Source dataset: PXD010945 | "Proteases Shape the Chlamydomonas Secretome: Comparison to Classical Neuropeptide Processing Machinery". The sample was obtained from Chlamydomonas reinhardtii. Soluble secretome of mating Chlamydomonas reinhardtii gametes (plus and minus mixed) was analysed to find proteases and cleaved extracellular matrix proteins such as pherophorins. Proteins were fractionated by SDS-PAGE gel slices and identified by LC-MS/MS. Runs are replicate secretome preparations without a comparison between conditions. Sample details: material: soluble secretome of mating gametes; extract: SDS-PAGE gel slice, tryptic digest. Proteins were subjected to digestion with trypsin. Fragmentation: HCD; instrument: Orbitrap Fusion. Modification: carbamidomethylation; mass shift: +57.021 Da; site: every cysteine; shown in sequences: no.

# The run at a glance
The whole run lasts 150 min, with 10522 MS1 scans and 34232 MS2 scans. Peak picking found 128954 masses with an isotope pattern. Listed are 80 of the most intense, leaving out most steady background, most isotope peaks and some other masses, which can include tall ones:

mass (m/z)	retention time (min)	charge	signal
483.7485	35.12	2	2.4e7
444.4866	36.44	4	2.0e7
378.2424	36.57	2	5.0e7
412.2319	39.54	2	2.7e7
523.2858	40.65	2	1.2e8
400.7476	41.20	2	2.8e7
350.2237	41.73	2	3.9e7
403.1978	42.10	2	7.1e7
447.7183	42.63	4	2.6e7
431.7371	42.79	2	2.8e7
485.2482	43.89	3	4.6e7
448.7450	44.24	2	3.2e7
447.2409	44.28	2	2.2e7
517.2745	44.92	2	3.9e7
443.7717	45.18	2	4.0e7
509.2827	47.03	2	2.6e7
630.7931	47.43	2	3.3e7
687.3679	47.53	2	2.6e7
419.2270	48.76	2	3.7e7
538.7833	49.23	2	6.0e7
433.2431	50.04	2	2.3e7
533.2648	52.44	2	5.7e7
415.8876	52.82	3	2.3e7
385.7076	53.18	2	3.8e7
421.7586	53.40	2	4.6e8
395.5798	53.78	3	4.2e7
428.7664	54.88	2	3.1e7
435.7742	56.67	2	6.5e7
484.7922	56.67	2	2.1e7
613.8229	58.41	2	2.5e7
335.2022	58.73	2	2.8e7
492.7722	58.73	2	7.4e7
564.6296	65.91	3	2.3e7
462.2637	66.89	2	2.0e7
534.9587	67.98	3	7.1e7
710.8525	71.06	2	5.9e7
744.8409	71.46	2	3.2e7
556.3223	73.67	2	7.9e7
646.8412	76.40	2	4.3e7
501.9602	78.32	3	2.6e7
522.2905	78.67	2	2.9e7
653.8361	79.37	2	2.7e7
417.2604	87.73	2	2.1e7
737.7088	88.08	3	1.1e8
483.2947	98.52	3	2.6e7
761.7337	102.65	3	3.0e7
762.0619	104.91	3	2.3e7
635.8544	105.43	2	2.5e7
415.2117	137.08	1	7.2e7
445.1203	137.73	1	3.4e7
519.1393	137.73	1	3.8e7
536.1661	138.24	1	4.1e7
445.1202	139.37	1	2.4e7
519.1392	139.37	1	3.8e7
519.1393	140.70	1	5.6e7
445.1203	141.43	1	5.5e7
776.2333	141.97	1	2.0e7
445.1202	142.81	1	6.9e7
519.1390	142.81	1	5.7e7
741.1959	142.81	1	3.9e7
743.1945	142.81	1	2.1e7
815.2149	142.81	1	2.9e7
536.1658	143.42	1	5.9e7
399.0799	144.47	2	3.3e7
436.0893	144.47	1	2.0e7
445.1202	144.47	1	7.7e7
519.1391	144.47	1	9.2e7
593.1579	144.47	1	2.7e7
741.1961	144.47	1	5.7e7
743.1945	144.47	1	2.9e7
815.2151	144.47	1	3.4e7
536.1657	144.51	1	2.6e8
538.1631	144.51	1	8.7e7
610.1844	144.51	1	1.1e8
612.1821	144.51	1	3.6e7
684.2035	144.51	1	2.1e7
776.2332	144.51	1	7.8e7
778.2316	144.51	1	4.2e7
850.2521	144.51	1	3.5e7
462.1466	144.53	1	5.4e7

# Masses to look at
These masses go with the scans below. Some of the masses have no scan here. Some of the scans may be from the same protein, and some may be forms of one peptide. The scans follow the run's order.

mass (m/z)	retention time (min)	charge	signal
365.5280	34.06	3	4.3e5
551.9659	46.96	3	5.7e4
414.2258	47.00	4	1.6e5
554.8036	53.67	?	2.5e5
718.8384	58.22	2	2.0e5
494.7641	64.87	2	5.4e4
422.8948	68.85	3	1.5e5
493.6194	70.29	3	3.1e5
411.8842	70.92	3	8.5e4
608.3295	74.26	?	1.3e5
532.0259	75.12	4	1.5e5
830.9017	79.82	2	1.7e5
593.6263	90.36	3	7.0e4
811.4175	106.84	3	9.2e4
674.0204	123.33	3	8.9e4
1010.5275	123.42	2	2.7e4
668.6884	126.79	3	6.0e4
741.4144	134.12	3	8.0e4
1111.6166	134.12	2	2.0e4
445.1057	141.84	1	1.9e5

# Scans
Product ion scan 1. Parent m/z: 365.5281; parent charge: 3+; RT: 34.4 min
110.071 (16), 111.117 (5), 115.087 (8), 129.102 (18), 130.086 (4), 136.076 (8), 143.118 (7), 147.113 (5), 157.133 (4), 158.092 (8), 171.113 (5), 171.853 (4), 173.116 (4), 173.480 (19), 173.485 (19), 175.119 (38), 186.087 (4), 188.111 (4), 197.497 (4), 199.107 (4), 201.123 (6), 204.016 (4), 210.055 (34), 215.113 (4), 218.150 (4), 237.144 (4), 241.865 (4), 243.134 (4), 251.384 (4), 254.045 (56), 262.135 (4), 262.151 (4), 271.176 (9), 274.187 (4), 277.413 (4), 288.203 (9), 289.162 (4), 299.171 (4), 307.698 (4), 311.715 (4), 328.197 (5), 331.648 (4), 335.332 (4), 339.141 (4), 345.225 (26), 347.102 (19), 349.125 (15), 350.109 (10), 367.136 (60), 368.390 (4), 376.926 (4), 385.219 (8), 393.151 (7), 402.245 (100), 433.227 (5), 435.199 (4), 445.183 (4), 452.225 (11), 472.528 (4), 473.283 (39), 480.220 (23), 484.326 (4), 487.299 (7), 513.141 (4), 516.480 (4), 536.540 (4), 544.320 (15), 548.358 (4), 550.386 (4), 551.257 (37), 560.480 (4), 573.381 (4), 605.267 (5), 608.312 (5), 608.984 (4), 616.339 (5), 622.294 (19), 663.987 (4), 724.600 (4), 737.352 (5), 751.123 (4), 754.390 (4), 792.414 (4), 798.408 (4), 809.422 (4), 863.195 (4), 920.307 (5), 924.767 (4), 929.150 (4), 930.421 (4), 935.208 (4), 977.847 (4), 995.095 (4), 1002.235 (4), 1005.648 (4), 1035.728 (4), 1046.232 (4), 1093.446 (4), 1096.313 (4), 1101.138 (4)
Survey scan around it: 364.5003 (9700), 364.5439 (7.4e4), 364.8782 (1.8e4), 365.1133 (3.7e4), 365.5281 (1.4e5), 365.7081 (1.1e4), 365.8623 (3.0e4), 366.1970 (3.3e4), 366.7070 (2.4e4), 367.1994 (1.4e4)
Labelled peaks: 175.119 is y1 +R | 288.203 is y2 +I | 345.225 is y3 +G | 173.116 is y3²⁺ | 402.245 is y4 +G | 473.283 is y5 +A | 237.144 is y5²⁺ | 544.320 is y6 +A | 367.136 is b3 +DNH | 480.220 is b4 +I | 551.257 is b5 +A | 622.294 is b6 +A | 158.092 is y1-NH3 | 271.176 is y2-NH3 | 328.197 is y3-NH3 | 385.219 is y4-NH3 | 349.125 is b3-H2O | 350.109 is b3-NH3 | 605.267 is b6-NH3 | 339.141 is a3 | 452.225 is a4 | 143.118 is internal-GI-CO | 171.113 is internal-GI | 186.087 is internal-AGG | 299.171 is internal-AGGI | 110.071 is imm(H)
Possible sequences: {"DNHIAAAGGIR": "99%"}
Protein: Nicotinate-nucleotide pyrophosphorylase [carboxylating] (CHLRE_02g141200v5, A8J0N3)

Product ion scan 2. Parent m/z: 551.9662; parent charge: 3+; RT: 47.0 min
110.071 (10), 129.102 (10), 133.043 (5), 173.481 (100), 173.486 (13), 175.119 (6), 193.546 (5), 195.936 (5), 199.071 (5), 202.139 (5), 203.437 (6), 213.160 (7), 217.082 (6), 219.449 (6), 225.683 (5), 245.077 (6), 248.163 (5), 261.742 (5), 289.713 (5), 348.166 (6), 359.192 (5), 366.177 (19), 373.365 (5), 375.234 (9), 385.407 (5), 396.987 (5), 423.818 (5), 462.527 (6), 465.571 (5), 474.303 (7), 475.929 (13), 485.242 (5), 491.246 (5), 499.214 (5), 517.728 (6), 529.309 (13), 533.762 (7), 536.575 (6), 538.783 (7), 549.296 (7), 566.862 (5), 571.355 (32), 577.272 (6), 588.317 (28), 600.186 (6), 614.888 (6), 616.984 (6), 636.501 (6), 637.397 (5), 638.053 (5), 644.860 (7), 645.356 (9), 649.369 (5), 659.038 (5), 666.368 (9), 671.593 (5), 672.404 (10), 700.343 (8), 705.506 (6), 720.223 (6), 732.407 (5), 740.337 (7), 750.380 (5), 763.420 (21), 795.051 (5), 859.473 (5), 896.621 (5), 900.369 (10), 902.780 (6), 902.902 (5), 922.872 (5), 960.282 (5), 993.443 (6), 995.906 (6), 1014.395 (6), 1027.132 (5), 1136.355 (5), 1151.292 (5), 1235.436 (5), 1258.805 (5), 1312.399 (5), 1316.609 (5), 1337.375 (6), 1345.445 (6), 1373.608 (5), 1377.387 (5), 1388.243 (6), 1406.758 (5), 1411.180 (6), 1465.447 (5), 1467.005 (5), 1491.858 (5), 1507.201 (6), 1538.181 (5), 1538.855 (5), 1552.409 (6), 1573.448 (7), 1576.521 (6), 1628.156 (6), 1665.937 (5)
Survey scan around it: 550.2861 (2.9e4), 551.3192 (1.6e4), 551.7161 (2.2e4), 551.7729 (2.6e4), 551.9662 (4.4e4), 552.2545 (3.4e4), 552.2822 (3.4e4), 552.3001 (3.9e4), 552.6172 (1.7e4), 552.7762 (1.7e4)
Labelled peaks: 175.119 is y1 +R | 529.309 is y5 | 666.368 is y6 +H | 538.783 is y11²⁺ | 588.317 is y12²⁺ +V | 644.860 is y13²⁺ +I | 475.929 is y14³⁺ +H | 366.177 is b3 +LDH | 649.369 is b6 +IVA | 348.166 is b3-H2O | 110.071 is imm(H) | 645.356 is y13²⁺+i
Possible sequences: {"LDHIVAGGQPHGLSPR": "99%"}
Protein: Nudix hydrolase domain-containing protein (CHLRE_13g582201v5, A0A2K3D0H1)

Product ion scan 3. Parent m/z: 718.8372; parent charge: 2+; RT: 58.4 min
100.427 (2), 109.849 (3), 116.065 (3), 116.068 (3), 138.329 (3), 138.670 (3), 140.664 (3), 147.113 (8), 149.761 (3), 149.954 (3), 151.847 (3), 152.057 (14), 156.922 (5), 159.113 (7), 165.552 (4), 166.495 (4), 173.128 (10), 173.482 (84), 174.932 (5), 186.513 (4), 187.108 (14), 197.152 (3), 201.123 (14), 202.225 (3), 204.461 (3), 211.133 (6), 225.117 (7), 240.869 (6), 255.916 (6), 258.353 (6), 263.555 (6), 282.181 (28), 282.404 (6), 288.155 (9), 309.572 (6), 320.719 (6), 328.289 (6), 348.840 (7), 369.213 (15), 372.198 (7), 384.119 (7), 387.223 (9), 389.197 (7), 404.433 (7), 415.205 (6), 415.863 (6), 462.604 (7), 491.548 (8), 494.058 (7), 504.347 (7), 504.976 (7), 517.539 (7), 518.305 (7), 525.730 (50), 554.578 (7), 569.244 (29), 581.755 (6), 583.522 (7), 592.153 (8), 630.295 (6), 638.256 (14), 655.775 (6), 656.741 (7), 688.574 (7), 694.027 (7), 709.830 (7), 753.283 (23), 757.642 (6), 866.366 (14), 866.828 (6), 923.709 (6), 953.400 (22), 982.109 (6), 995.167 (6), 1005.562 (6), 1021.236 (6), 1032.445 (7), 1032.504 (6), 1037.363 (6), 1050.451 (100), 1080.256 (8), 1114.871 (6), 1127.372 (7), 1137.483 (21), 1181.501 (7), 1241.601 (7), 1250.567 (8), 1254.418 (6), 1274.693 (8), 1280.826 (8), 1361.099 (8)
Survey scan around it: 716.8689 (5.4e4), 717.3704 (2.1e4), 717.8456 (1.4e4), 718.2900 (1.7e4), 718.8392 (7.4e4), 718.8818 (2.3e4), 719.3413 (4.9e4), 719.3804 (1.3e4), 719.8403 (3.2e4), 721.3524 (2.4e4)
Labelled peaks: 638.256 is y5 | 753.283 is y6 +D | 866.366 is y7 +L | 953.400 is y8 +S | 1050.451 is y9 +P | 525.730 is y9²⁺ | 1137.483 is y10 +S | 569.244 is y10²⁺ | 1250.567 is y11 +L | 187.108 is b2 +VS | 387.223 is b4 +LS | 1032.445 is y9-H2O | 282.181 is b3-H2O | 369.213 is b4-H2O | 159.113 is a2 | 709.830 is p-H2O²⁺ | 173.128 is internal-SL-CO | 201.123 is internal-SL | 288.155 is internal-SLS
Possible sequences: {"VSLSPSLDSCESR": "99%"}
Protein: Nudix hydrolase domain-containing protein (CHLRE_13g582201v5, A0A2K3D0H1)

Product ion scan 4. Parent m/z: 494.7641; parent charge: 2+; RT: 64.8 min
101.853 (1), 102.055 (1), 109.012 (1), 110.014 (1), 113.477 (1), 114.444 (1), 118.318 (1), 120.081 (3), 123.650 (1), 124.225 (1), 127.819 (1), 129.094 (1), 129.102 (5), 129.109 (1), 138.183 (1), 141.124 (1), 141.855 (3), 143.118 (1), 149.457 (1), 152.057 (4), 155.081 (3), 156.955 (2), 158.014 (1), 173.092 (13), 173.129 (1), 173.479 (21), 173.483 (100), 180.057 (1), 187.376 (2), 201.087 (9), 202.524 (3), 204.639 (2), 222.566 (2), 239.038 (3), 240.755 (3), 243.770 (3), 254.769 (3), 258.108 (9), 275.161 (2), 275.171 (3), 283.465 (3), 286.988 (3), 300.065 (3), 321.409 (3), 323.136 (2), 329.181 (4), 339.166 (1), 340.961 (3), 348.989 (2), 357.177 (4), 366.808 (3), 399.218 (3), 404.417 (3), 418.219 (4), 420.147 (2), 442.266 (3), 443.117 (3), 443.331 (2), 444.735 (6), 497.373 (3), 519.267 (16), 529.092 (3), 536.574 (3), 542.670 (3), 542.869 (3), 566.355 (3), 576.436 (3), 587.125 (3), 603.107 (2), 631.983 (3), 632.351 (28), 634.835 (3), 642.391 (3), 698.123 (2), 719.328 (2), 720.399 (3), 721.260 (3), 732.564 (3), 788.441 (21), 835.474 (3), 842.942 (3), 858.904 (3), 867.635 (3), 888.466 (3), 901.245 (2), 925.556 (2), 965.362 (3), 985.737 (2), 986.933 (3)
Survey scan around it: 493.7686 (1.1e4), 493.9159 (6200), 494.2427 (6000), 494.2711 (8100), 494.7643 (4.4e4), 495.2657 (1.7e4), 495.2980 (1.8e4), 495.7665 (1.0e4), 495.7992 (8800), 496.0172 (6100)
Labelled peaks: 418.219 is y3 +GWR | 519.267 is y4 +T | 632.351 is y5 +I | 788.441 is y7 +GV | 201.087 is b2 +AE | 258.108 is b3 +G | 357.177 is b4 +V | 339.166 is b4-H2O | 173.092 is a2 | 329.181 is a4 | 102.055 is imm(E)
Possible sequences: {"AEGVITGWR": "99%"}
Protein: Nudix hydrolase domain-containing protein (CHLRE_13g582201v5, A0A2K3D0H1)

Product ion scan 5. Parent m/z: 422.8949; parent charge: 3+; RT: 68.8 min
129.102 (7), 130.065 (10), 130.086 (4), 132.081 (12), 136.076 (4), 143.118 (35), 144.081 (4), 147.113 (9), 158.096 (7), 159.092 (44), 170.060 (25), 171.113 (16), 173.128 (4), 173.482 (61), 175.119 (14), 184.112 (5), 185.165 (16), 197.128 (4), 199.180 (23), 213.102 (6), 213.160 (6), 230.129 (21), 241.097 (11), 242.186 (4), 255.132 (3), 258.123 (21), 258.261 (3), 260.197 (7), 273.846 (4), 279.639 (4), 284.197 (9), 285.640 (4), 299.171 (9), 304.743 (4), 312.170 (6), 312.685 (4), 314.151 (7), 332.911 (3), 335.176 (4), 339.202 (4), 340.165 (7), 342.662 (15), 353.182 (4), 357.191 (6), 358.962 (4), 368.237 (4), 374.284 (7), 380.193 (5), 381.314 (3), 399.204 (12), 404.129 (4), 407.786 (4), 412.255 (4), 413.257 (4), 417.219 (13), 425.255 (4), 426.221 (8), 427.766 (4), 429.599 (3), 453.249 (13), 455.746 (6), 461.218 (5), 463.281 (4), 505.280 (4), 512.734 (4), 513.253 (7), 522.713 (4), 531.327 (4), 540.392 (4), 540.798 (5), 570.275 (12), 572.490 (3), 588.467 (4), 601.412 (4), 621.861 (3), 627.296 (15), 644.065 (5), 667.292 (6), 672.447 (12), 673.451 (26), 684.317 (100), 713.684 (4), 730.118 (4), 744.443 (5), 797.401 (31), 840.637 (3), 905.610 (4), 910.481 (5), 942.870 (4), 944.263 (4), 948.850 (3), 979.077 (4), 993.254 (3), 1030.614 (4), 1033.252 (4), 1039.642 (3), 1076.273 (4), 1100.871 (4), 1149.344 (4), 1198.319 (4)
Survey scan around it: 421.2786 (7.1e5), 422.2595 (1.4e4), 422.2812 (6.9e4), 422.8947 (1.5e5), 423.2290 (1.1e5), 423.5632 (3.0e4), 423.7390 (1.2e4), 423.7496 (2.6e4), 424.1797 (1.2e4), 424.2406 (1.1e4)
Labelled peaks: 175.119 is y1 +R | 426.221 is y3 +NH | 513.253 is y4 +S | 570.275 is y5 +G | 285.640 is y5²⁺ | 627.296 is y6 +G | 314.151 is y6²⁺ | 684.317 is y7 +G | 342.662 is y7²⁺ | 797.401 is y8 +I | 399.204 is y8²⁺ | 910.481 is y9 +L | 455.746 is y9²⁺ | 505.280 is y10²⁺ +V | 540.798 is y11²⁺ +A | 258.123 is b2 +WA | 357.191 is b3 +V | 667.292 is y7-NH3 | 230.129 is a2 | 417.219 is p-NH3³⁺ | 284.197 is internal-AVL | 159.092 is imm(W)
Possible sequences: {"WAVLIGGGSNHR": "99%"}
Protein: Nicotinate-nucleotide pyrophosphorylase [carboxylating] (CHLRE_02g141200v5, A8J0N3)

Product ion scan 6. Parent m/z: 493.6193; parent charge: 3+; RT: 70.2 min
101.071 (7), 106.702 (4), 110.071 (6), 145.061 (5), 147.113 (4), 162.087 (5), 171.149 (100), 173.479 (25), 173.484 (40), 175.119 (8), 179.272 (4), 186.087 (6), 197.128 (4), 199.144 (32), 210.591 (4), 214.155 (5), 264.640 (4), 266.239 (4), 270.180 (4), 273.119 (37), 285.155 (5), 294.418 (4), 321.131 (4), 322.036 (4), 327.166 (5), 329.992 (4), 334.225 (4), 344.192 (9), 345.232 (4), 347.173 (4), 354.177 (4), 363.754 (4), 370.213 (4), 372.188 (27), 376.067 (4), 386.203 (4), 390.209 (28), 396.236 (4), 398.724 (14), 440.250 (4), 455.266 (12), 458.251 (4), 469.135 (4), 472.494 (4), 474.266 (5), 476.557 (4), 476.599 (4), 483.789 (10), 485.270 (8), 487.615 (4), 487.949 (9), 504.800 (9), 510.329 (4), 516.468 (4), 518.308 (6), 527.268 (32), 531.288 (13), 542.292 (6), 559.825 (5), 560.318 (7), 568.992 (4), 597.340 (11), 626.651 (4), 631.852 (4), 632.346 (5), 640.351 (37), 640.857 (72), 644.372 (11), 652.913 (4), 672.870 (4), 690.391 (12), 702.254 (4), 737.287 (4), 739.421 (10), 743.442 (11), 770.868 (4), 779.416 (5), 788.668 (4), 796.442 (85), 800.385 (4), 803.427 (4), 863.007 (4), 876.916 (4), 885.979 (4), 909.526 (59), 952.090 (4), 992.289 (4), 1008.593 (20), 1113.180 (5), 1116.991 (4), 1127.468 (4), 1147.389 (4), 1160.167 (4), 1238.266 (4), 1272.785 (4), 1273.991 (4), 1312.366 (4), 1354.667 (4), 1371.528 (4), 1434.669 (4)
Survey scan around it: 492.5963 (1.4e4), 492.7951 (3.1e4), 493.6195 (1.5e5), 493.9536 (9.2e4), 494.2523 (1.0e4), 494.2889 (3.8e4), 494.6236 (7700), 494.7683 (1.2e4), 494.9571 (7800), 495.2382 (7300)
Labelled peaks: 175.119 is y1 +R | 390.209 is y4 +GSA | 527.268 is y5 +H | 640.351 is y6 +L | 739.421 is y7 +V | 370.213 is y7²⁺ | 796.442 is y8 +G | 398.724 is y8²⁺ | 909.526 is y9 +L | 455.266 is y9²⁺ | 1008.593 is y10 +V | 504.800 is y10²⁺ | 597.340 is y12²⁺ +GQ | 640.857 is y13²⁺ +S | 690.391 is y14²⁺ +V | 199.144 is b2 +VV | 779.416 is y8-NH3 | 559.825 is y11-H2O²⁺ | 560.318 is y11-NH3²⁺ | 631.852 is y13-H2O²⁺ | 632.346 is y13-NH3²⁺ | 171.149 is a2 | 487.615 is p-H2O³⁺ | 145.061 is internal-SG | 186.087 is internal-GQ | 270.180 is internal-VLG | 273.119 is internal-SGQ | 285.155 is internal-GQV | 372.188 is internal-VSGQ | 101.071 is imm(Q) | 110.071 is imm(H)
Possible sequences: {"VVSGQVLGVLHGSAR": "99%"}
Protein: Nicotinate-nucleotide pyrophosphorylase [carboxylating] (CHLRE_02g141200v5, A8J0N3)

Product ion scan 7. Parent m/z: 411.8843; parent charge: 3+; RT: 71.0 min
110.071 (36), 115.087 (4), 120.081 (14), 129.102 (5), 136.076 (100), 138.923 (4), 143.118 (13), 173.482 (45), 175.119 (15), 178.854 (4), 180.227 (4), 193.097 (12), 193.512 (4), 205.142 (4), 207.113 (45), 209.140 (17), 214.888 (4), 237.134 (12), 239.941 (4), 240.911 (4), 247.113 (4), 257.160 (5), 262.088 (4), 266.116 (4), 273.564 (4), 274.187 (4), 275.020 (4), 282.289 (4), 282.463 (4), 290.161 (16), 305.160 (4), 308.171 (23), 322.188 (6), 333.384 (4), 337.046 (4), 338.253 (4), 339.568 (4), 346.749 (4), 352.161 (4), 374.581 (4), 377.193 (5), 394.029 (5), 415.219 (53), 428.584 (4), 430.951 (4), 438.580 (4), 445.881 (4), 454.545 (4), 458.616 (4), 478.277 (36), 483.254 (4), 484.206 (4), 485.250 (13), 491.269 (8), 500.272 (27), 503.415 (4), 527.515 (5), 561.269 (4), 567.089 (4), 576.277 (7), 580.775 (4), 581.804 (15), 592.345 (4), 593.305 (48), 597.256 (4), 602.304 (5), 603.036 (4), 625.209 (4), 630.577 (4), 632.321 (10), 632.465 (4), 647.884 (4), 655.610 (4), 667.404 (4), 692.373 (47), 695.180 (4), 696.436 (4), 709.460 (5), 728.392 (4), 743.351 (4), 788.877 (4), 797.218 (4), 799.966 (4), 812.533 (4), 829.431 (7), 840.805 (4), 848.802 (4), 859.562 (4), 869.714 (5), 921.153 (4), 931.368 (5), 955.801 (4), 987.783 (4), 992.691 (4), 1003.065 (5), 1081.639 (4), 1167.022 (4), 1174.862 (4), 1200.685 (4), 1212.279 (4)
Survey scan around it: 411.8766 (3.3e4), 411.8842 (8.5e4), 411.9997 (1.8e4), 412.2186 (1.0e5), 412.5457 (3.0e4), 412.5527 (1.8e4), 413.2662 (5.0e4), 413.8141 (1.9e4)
Labelled peaks: 175.119 is y1 +R | 274.187 is y2 +V | 478.277 is y4 +GF | 593.305 is y5 +N(+0.98) | 692.373 is y6 +V | 829.431 is y7 +H | 415.219 is y7²⁺ | 500.272 is y9²⁺ +GI | 581.804 is y10²⁺ +Y | 257.160 is y2-NH3 | 576.277 is y5-NH3 | 207.113 is a2 | 209.140 is internal-HV-CO | 237.134 is internal-HV | 308.171 is internal-GIH | 352.161 is internal-HVN(+0.98) | 110.071 is imm(H) | 120.081 is imm(F) | 136.076 is imm(Y)
Possible sequences: {"AYGIHVN(+0.98)GFVR": "99%"}
Protein: Nudix hydrolase domain-containing protein (CHLRE_13g582201v5, A0A2K3D0H1)

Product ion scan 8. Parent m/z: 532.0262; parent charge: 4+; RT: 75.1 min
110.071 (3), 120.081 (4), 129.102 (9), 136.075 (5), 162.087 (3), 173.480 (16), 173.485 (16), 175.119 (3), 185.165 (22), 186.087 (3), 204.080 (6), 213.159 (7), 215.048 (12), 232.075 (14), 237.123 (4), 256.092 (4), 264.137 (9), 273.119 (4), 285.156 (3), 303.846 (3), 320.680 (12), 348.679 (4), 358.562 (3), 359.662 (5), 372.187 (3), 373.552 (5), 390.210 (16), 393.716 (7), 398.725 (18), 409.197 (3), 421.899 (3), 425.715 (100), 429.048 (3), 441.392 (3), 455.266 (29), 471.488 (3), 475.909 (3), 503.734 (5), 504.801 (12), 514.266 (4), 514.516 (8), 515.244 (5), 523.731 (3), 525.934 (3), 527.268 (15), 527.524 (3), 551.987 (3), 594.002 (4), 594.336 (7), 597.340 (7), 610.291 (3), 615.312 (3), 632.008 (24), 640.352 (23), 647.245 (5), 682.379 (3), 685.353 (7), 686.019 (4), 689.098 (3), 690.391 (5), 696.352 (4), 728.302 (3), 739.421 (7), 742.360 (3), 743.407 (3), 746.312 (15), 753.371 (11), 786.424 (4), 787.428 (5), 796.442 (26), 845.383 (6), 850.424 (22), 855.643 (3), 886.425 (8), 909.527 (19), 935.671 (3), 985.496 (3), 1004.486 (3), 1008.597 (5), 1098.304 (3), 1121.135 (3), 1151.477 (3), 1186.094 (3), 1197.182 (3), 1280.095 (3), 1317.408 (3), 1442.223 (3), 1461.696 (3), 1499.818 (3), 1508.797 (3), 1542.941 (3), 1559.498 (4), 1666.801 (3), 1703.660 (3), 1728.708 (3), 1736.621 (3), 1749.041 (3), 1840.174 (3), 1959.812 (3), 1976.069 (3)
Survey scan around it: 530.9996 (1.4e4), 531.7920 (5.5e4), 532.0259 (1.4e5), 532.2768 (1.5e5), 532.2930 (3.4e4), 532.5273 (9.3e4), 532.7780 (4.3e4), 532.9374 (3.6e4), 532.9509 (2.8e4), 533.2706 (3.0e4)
Compared with scan 6, the neutral mass is about 646.24 Da heavier. Recurring here: scan 6's y8, y8²⁺, y9, y9²⁺, y10, y10²⁺, y12²⁺ and y14²⁺. Shifted by that mass: scan 6's b2 to 845.383 (b8 here).
Labelled peaks: 175.119 is y1 +R | 390.210 is y4 +GSA | 527.268 is y5 +H | 264.137 is y5²⁺ | 640.352 is y6 +L | 320.680 is y6²⁺ | 739.421 is y7 +V | 796.442 is y8 +G | 398.725 is y8²⁺ | 909.527 is y9 +L | 455.266 is y9²⁺ | 303.846 is y9³⁺ | 1008.597 is y10 +V | 504.801 is y10²⁺ | 597.340 is y12²⁺ +GQ | 690.391 is y14²⁺ +VS | 632.008 is y19³⁺ | 685.353 is y20³⁺ +C | 514.266 is y20⁴⁺ | 232.075 is b2 +AC | 647.245 is b6 | 746.312 is b7 +V | 845.383 is b8 +V | 728.302 is b7-H2O | 204.080 is a2 | 527.524 is p-H2O⁴⁺ | 273.119 is internal-SGQ | 285.156 is internal-GQV | 372.187 is internal-VSGQ | 110.071 is imm(H) | 514.516 is y20⁴⁺+i
Possible sequences: {"ACDGDKVVSGQVLGVLHGSAR": "99%"}
Protein: Nicotinate-nucleotide pyrophosphorylase [carboxylating] (CHLRE_02g141200v5, A8J0N3)

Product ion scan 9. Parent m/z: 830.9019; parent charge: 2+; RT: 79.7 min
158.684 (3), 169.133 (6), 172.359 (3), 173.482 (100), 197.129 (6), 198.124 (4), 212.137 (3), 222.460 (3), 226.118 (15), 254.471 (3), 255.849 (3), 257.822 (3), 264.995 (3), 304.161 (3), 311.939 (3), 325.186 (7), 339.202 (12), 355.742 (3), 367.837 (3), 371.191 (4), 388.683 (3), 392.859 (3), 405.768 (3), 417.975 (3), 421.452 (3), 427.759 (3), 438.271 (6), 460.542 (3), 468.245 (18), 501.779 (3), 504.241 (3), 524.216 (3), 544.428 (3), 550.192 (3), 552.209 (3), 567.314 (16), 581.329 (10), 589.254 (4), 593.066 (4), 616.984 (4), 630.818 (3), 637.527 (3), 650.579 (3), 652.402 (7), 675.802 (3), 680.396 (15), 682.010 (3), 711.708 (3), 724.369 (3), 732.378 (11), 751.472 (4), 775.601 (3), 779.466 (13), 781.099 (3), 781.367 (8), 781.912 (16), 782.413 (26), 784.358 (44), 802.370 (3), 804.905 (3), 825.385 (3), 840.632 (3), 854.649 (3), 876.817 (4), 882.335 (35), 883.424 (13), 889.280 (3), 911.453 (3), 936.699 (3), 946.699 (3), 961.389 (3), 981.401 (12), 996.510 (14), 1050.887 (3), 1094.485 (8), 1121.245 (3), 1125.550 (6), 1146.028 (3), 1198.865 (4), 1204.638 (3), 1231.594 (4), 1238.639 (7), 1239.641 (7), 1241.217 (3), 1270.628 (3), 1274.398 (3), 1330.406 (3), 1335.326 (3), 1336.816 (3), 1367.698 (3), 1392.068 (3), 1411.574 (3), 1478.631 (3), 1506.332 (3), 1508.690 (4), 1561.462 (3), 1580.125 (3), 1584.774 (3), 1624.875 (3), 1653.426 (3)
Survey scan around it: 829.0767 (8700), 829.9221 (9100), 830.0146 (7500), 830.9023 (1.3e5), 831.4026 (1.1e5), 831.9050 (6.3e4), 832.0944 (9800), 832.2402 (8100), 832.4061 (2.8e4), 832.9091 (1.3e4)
Labelled peaks: -
Possible sequences: unknown

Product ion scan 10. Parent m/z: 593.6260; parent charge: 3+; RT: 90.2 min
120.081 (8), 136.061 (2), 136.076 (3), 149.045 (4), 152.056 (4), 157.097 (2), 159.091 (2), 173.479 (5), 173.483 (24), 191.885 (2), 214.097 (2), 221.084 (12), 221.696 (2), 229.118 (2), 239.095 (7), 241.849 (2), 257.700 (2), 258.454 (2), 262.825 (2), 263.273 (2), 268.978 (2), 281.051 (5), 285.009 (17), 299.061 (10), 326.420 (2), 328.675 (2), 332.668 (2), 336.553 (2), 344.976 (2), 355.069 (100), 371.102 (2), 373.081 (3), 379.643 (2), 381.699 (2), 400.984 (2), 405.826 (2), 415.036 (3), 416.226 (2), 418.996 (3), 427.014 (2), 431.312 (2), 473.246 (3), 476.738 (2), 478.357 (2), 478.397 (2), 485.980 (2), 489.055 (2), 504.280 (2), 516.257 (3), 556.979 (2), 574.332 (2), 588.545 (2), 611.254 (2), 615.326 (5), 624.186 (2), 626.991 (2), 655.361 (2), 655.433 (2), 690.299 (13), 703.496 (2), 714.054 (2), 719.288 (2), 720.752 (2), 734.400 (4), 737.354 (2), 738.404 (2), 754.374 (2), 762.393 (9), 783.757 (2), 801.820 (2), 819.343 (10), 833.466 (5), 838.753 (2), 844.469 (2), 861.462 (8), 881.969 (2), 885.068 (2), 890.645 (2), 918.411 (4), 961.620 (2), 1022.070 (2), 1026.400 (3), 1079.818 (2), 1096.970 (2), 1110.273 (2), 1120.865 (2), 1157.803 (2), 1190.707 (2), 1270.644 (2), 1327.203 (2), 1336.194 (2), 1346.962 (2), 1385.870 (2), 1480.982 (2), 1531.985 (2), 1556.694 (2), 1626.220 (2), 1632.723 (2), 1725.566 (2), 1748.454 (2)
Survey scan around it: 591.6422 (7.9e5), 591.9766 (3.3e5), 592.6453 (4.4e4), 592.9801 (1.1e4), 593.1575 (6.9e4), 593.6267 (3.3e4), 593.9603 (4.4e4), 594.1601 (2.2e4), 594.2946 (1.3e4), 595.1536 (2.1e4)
Labelled peaks: 416.226 is y4 | 473.246 is y5 +G | 690.299 is y7 +GC | 819.343 is y8 +E | 918.411 is y9 +V | 516.257 is b4 | 615.326 is b5 +V | 762.393 is b6 +F | 381.699 is b6²⁺ | 861.462 is b7 +V | 734.400 is a6 | 833.466 is a7 | 120.081 is imm(F)
Possible sequences: {"RFPDVFVVEGCGPSGR": "99%"}
Protein: Nudix hydrolase domain-containing protein (CHLRE_13g582201v5, A0A2K3D0H1)

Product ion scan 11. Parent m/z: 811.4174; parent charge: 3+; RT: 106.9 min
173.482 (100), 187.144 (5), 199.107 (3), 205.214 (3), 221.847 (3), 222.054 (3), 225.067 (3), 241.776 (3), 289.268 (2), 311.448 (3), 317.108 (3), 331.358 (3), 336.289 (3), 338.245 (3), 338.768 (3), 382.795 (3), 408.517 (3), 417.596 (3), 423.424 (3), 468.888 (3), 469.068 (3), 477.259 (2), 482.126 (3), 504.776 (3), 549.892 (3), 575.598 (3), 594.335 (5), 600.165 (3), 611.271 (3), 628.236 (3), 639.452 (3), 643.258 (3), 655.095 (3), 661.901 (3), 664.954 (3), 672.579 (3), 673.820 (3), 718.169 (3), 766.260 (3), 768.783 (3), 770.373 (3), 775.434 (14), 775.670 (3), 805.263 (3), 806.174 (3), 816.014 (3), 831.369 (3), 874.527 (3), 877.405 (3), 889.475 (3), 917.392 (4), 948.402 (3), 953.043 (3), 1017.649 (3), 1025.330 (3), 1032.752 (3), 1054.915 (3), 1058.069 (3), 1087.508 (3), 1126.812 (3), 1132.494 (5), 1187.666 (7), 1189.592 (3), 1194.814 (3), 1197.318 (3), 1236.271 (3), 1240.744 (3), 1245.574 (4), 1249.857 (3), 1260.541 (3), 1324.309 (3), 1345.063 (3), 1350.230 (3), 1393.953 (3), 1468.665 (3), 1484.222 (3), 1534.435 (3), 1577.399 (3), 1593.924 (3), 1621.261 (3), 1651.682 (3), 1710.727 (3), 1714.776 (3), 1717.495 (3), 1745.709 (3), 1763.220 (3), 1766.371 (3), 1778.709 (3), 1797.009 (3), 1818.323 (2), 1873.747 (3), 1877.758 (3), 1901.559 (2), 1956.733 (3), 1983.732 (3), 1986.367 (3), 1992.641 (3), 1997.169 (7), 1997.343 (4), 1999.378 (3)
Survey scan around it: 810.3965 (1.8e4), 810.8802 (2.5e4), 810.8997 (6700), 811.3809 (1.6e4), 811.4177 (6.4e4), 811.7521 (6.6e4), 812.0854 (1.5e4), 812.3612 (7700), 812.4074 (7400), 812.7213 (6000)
Labelled peaks: 775.434 is y7 | 1187.666 is y11 | 594.335 is y11²⁺ | 1132.494 is b10 | 1245.574 is b11 +L | 770.373 is b14-NH3²⁺
Possible sequences: {"AKECNTGLEELPTLTPFVVEGK": "60%", "another sequence or form": "40%"}
Protein: Nudix hydrolase domain-containing protein (CHLRE_13g582201v5, A0A2K3D0H1), if the peptide is right

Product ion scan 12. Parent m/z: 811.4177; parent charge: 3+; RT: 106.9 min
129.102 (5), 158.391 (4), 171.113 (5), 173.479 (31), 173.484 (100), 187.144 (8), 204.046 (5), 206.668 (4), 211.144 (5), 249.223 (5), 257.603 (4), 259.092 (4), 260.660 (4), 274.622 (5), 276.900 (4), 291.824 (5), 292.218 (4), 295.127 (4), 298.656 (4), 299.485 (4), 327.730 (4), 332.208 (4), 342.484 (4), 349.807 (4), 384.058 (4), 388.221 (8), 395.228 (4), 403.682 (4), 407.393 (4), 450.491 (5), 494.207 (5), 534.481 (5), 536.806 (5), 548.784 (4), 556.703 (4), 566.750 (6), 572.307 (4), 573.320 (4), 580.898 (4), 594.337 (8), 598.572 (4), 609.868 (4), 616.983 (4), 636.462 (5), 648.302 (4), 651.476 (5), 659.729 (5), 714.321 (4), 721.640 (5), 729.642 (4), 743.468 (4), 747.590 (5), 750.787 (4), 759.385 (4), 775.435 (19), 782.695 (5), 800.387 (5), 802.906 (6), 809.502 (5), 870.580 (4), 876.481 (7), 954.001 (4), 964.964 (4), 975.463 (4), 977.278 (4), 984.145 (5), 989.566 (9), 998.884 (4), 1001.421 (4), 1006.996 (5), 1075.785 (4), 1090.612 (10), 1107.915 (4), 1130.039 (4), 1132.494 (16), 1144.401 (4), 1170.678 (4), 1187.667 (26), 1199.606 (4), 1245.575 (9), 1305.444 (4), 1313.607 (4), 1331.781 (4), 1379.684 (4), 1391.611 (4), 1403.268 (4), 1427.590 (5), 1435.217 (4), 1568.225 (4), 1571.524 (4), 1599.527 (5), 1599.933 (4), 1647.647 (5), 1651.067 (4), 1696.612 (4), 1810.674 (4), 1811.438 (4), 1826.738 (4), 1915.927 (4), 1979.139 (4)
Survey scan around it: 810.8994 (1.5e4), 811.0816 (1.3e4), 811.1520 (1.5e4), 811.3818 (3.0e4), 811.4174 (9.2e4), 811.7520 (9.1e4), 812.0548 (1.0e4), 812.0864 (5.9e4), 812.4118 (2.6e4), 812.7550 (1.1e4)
Labelled peaks: 775.435 is y7 | 388.221 is y7²⁺ | 876.481 is y8 +T | 989.566 is y9 +L | 1090.612 is y10 +T | 1187.667 is y11 +P | 594.337 is y11²⁺ | 1132.494 is b10 | 566.750 is b10²⁺ | 1245.575 is b11 +L | 129.102 is y1-H2O | 536.806 is y10-H2O²⁺
Possible sequences: {"AKECNTGLEELPTLTPFVVEGK": "90%"}
Protein: Nudix hydrolase domain-containing protein (CHLRE_13g582201v5, A0A2K3D0H1)

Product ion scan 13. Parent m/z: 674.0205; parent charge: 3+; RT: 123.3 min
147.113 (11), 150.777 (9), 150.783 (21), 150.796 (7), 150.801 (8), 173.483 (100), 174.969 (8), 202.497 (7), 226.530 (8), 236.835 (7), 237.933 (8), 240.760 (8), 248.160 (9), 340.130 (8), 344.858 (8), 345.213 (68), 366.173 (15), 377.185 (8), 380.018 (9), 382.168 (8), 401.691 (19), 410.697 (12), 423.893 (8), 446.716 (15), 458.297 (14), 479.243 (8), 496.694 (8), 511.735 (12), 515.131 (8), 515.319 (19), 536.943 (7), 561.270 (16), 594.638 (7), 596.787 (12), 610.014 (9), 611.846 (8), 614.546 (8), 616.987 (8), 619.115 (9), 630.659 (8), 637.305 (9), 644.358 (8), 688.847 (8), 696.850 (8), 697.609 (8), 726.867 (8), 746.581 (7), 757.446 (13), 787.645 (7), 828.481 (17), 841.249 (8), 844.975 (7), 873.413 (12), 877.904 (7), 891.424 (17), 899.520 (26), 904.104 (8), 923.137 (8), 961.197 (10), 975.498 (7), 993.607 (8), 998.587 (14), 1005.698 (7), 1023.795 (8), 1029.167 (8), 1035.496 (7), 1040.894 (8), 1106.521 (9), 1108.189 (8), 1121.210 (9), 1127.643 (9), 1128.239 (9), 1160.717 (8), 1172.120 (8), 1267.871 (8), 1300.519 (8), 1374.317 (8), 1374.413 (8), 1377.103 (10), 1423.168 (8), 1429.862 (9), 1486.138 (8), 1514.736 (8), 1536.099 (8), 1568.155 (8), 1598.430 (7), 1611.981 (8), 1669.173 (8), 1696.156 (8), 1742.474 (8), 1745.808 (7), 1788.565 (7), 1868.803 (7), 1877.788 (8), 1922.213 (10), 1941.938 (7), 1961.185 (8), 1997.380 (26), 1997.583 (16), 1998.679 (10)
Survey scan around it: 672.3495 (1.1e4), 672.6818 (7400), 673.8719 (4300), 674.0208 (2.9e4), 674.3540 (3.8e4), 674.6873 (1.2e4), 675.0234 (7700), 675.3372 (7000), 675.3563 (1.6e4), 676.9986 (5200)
Labelled peaks: 147.113 is y1 +K | 248.160 is y2 +T | 345.213 is y3 +P | 458.297 is y4 +L | 515.319 is y5 +G | 644.358 is y6 +E | 757.446 is y7 +L | 828.481 is y8 +A | 899.520 is y9 +A | 998.587 is y10 +V | 891.424 is b10 | 873.413 is b10-H2O
Possible sequences: {"M(+15.99)SGIATATAAMVAALEGLPTK": "99%"}
Protein: Nicotinate-nucleotide pyrophosphorylase [carboxylating] (CHLRE_02g141200v5, A8J0N3)

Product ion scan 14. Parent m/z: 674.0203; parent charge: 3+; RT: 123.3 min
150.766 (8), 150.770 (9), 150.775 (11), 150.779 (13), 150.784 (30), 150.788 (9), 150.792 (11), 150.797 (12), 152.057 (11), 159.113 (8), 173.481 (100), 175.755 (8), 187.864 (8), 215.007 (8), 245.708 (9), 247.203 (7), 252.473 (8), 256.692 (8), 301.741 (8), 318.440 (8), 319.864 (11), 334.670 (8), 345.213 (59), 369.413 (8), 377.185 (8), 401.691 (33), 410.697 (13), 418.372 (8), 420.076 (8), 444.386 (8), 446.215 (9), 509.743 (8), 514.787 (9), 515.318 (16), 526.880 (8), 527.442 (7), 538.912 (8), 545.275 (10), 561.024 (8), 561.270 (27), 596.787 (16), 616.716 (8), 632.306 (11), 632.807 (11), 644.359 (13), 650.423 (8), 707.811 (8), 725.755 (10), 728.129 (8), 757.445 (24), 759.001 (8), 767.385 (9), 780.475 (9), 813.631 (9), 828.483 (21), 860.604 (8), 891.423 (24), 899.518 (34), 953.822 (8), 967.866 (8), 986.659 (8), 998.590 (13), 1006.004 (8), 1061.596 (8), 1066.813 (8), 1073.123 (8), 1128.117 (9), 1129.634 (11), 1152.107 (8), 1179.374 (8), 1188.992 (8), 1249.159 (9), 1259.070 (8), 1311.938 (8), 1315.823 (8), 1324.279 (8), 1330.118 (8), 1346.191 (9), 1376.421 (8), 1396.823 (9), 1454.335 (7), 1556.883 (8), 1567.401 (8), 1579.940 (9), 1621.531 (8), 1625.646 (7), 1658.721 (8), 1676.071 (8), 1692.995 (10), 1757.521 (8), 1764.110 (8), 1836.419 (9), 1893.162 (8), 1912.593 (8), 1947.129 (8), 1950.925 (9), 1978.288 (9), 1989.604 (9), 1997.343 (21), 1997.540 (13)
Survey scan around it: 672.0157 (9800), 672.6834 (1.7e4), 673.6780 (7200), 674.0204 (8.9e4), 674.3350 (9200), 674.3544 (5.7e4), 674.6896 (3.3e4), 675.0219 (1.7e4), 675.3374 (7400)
The same precursor as scan 13 and at about the same time. Recurring here: scan 13's b10, y3, y5, y6, y7, y8, y9 and y10.
Labelled peaks: 345.213 is y3 +PTK | 515.318 is y5 +GL | 644.359 is y6 +E | 757.445 is y7 +L | 828.483 is y8 +A | 899.518 is y9 +A | 998.590 is y10 +V | 1129.634 is y11 +M | 891.423 is b10
Possible sequences: {"M(+15.99)SGIATATAAMVAALEGLPTK": "90%"}
Protein: Nicotinate-nucleotide pyrophosphorylase [carboxylating] (CHLRE_02g141200v5, A8J0N3)

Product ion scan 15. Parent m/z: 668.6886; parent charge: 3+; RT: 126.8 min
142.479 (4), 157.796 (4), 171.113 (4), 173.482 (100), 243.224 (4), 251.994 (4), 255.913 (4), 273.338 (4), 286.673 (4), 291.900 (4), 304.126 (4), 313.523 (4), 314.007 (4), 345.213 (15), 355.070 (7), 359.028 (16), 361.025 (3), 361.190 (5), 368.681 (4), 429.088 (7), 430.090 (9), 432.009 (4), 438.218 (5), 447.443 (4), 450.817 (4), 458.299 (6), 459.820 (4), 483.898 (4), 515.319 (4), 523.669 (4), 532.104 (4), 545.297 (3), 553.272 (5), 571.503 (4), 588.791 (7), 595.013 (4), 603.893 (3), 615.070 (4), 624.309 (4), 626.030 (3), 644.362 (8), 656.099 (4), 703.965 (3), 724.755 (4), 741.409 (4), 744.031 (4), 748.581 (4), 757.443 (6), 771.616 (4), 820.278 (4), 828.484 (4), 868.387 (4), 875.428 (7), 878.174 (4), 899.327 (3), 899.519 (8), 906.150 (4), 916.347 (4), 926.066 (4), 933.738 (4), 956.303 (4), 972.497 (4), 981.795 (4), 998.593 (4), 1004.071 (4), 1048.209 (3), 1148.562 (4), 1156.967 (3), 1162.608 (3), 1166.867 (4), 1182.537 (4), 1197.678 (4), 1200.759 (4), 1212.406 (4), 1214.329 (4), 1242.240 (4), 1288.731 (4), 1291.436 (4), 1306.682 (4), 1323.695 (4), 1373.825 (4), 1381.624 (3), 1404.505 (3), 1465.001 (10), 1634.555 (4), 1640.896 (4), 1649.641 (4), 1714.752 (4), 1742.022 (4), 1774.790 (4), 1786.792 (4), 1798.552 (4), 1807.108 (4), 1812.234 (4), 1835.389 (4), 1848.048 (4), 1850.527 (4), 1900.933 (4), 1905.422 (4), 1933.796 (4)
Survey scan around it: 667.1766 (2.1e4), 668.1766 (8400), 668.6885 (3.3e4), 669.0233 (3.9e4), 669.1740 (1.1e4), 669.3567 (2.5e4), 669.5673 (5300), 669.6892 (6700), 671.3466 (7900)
Compared with scan 14, this peptide measures about 16.00 Da lighter. The peaks in common include that scan's y3, y5, y6, y7, y8, y9 and y10. Moved by the same mass: scan 14's b10 to 875.428.
Labelled peaks: 345.213 is y3 +PTK | 458.299 is y4 +L | 515.319 is y5 +G | 644.362 is y6 +E | 757.443 is y7 +L | 828.484 is y8 +A | 899.519 is y9 +A | 998.593 is y10 +V | 875.428 is b10
Possible sequences: {"MSGIATATAAMVAALEGLPTK": "90%"}
Protein: Nicotinate-nucleotide pyrophosphorylase [carboxylating] (CHLRE_02g141200v5, A8J0N3)

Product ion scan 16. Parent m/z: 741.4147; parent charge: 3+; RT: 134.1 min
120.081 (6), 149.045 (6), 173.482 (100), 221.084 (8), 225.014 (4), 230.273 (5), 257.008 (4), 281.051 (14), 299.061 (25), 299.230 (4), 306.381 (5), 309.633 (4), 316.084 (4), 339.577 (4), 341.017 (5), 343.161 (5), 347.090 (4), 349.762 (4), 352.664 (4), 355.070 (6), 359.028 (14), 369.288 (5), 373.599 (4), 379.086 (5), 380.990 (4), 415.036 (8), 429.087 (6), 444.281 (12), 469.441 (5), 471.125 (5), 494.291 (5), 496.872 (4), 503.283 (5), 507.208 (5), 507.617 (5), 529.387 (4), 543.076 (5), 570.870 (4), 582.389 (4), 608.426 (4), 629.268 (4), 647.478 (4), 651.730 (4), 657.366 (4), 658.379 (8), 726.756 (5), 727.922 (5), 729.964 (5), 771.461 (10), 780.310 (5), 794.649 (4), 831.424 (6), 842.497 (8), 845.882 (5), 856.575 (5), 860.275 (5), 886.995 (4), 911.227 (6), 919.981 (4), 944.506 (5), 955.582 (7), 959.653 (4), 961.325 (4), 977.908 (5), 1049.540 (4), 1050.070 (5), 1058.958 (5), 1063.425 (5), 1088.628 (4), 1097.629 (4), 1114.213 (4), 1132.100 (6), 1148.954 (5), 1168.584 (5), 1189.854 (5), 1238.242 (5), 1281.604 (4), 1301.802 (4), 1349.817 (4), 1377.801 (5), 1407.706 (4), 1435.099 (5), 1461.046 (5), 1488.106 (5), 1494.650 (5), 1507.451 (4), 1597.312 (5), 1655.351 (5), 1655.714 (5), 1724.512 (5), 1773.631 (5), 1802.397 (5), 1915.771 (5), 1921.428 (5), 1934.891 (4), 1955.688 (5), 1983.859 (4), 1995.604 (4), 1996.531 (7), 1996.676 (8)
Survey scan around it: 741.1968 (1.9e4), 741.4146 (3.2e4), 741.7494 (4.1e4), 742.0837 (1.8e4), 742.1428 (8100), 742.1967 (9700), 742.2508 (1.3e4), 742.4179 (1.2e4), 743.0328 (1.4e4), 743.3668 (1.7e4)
Labelled peaks: 444.281 is y4 | 658.379 is y6 +VD | 771.461 is y7 +I | 842.497 is y8 +A | 955.582 is y9 +L | 343.161 is b4 | 1168.584 is b13
Possible sequences: {"ADGVLAGLGVADEVLAIVDPTVK": "90%"}
Protein: Nicotinate-nucleotide pyrophosphorylase [carboxylating] (CHLRE_02g141200v5, A8J0N3)

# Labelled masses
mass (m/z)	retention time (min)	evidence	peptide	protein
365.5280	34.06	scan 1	DNHIAAAGGIR	Nicotinate-nucleotide pyrophosphorylase [carboxylating] (A8J0N3)
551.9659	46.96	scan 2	LDHIVAGGQPHGLSPR	Nudix hydrolase domain-containing protein (A0A2K3D0H1)
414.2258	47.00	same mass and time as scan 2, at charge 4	LDHIVAGGQPHGLSPR	Nudix hydrolase domain-containing protein (A0A2K3D0H1)
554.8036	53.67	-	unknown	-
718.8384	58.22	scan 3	VSLSPSLDSCESR	Nudix hydrolase domain-containing protein (A0A2K3D0H1)
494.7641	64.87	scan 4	AEGVITGWR	Nudix hydrolase domain-containing protein (A0A2K3D0H1)
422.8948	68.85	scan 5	WAVLIGGGSNHR	Nicotinate-nucleotide pyrophosphorylase [carboxylating] (A8J0N3)
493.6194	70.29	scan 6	VVSGQVLGVLHGSAR	Nicotinate-nucleotide pyrophosphorylase [carboxylating] (A8J0N3)
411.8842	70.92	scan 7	AYGIHVN(+0.98)GFVR	Nudix hydrolase domain-containing protein (A0A2K3D0H1)
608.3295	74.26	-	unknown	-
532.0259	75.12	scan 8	ACDGDKVVSGQVLGVLHGSAR	Nicotinate-nucleotide pyrophosphorylase [carboxylating] (A8J0N3)
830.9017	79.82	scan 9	unknown	-
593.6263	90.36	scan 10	RFPDVFVVEGCGPSGR	Nudix hydrolase domain-containing protein (A0A2K3D0H1)
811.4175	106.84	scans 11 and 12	AKECNTGLEELPTLTPFVVEGK	Nudix hydrolase domain-containing protein (A0A2K3D0H1)
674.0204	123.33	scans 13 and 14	M(+15.99)SGIATATAAMVAALEGLPTK	Nicotinate-nucleotide pyrophosphorylase [carboxylating] (A8J0N3)
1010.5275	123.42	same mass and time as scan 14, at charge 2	M(+15.99)SGIATATAAMVAALEGLPTK	Nicotinate-nucleotide pyrophosphorylase [carboxylating] (A8J0N3)
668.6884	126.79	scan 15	MSGIATATAAMVAALEGLPTK	Nicotinate-nucleotide pyrophosphorylase [carboxylating] (A8J0N3)
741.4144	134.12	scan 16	ADGVLAGLGVADEVLAIVDPTVK	Nicotinate-nucleotide pyrophosphorylase [carboxylating] (A8J0N3)
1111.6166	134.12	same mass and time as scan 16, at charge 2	ADGVLAGLGVADEVLAIVDPTVK	Nicotinate-nucleotide pyrophosphorylase [carboxylating] (A8J0N3)
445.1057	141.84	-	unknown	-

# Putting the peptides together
- Scans 1, 5, 6, 8, 13, 14, 15 and 16: 6 peptides of Nicotinate-nucleotide pyrophosphorylase [carboxylating] (CHLRE_02g141200v5, A8J0N3). These scans cover residues 57-79, 84-104, 120-140, 157-168 and 179-189 of its 320 residues.
- Scans 2, 3, 4, 7, 10 and 12: 6 peptides of Nudix hydrolase domain-containing protein (CHLRE_13g582201v5, A0A2K3D0H1). These scans cover residues 11-32, 47-75, 88-96, 126-136 and 161-176 of its 297 residues. Scan 11 may belong here too.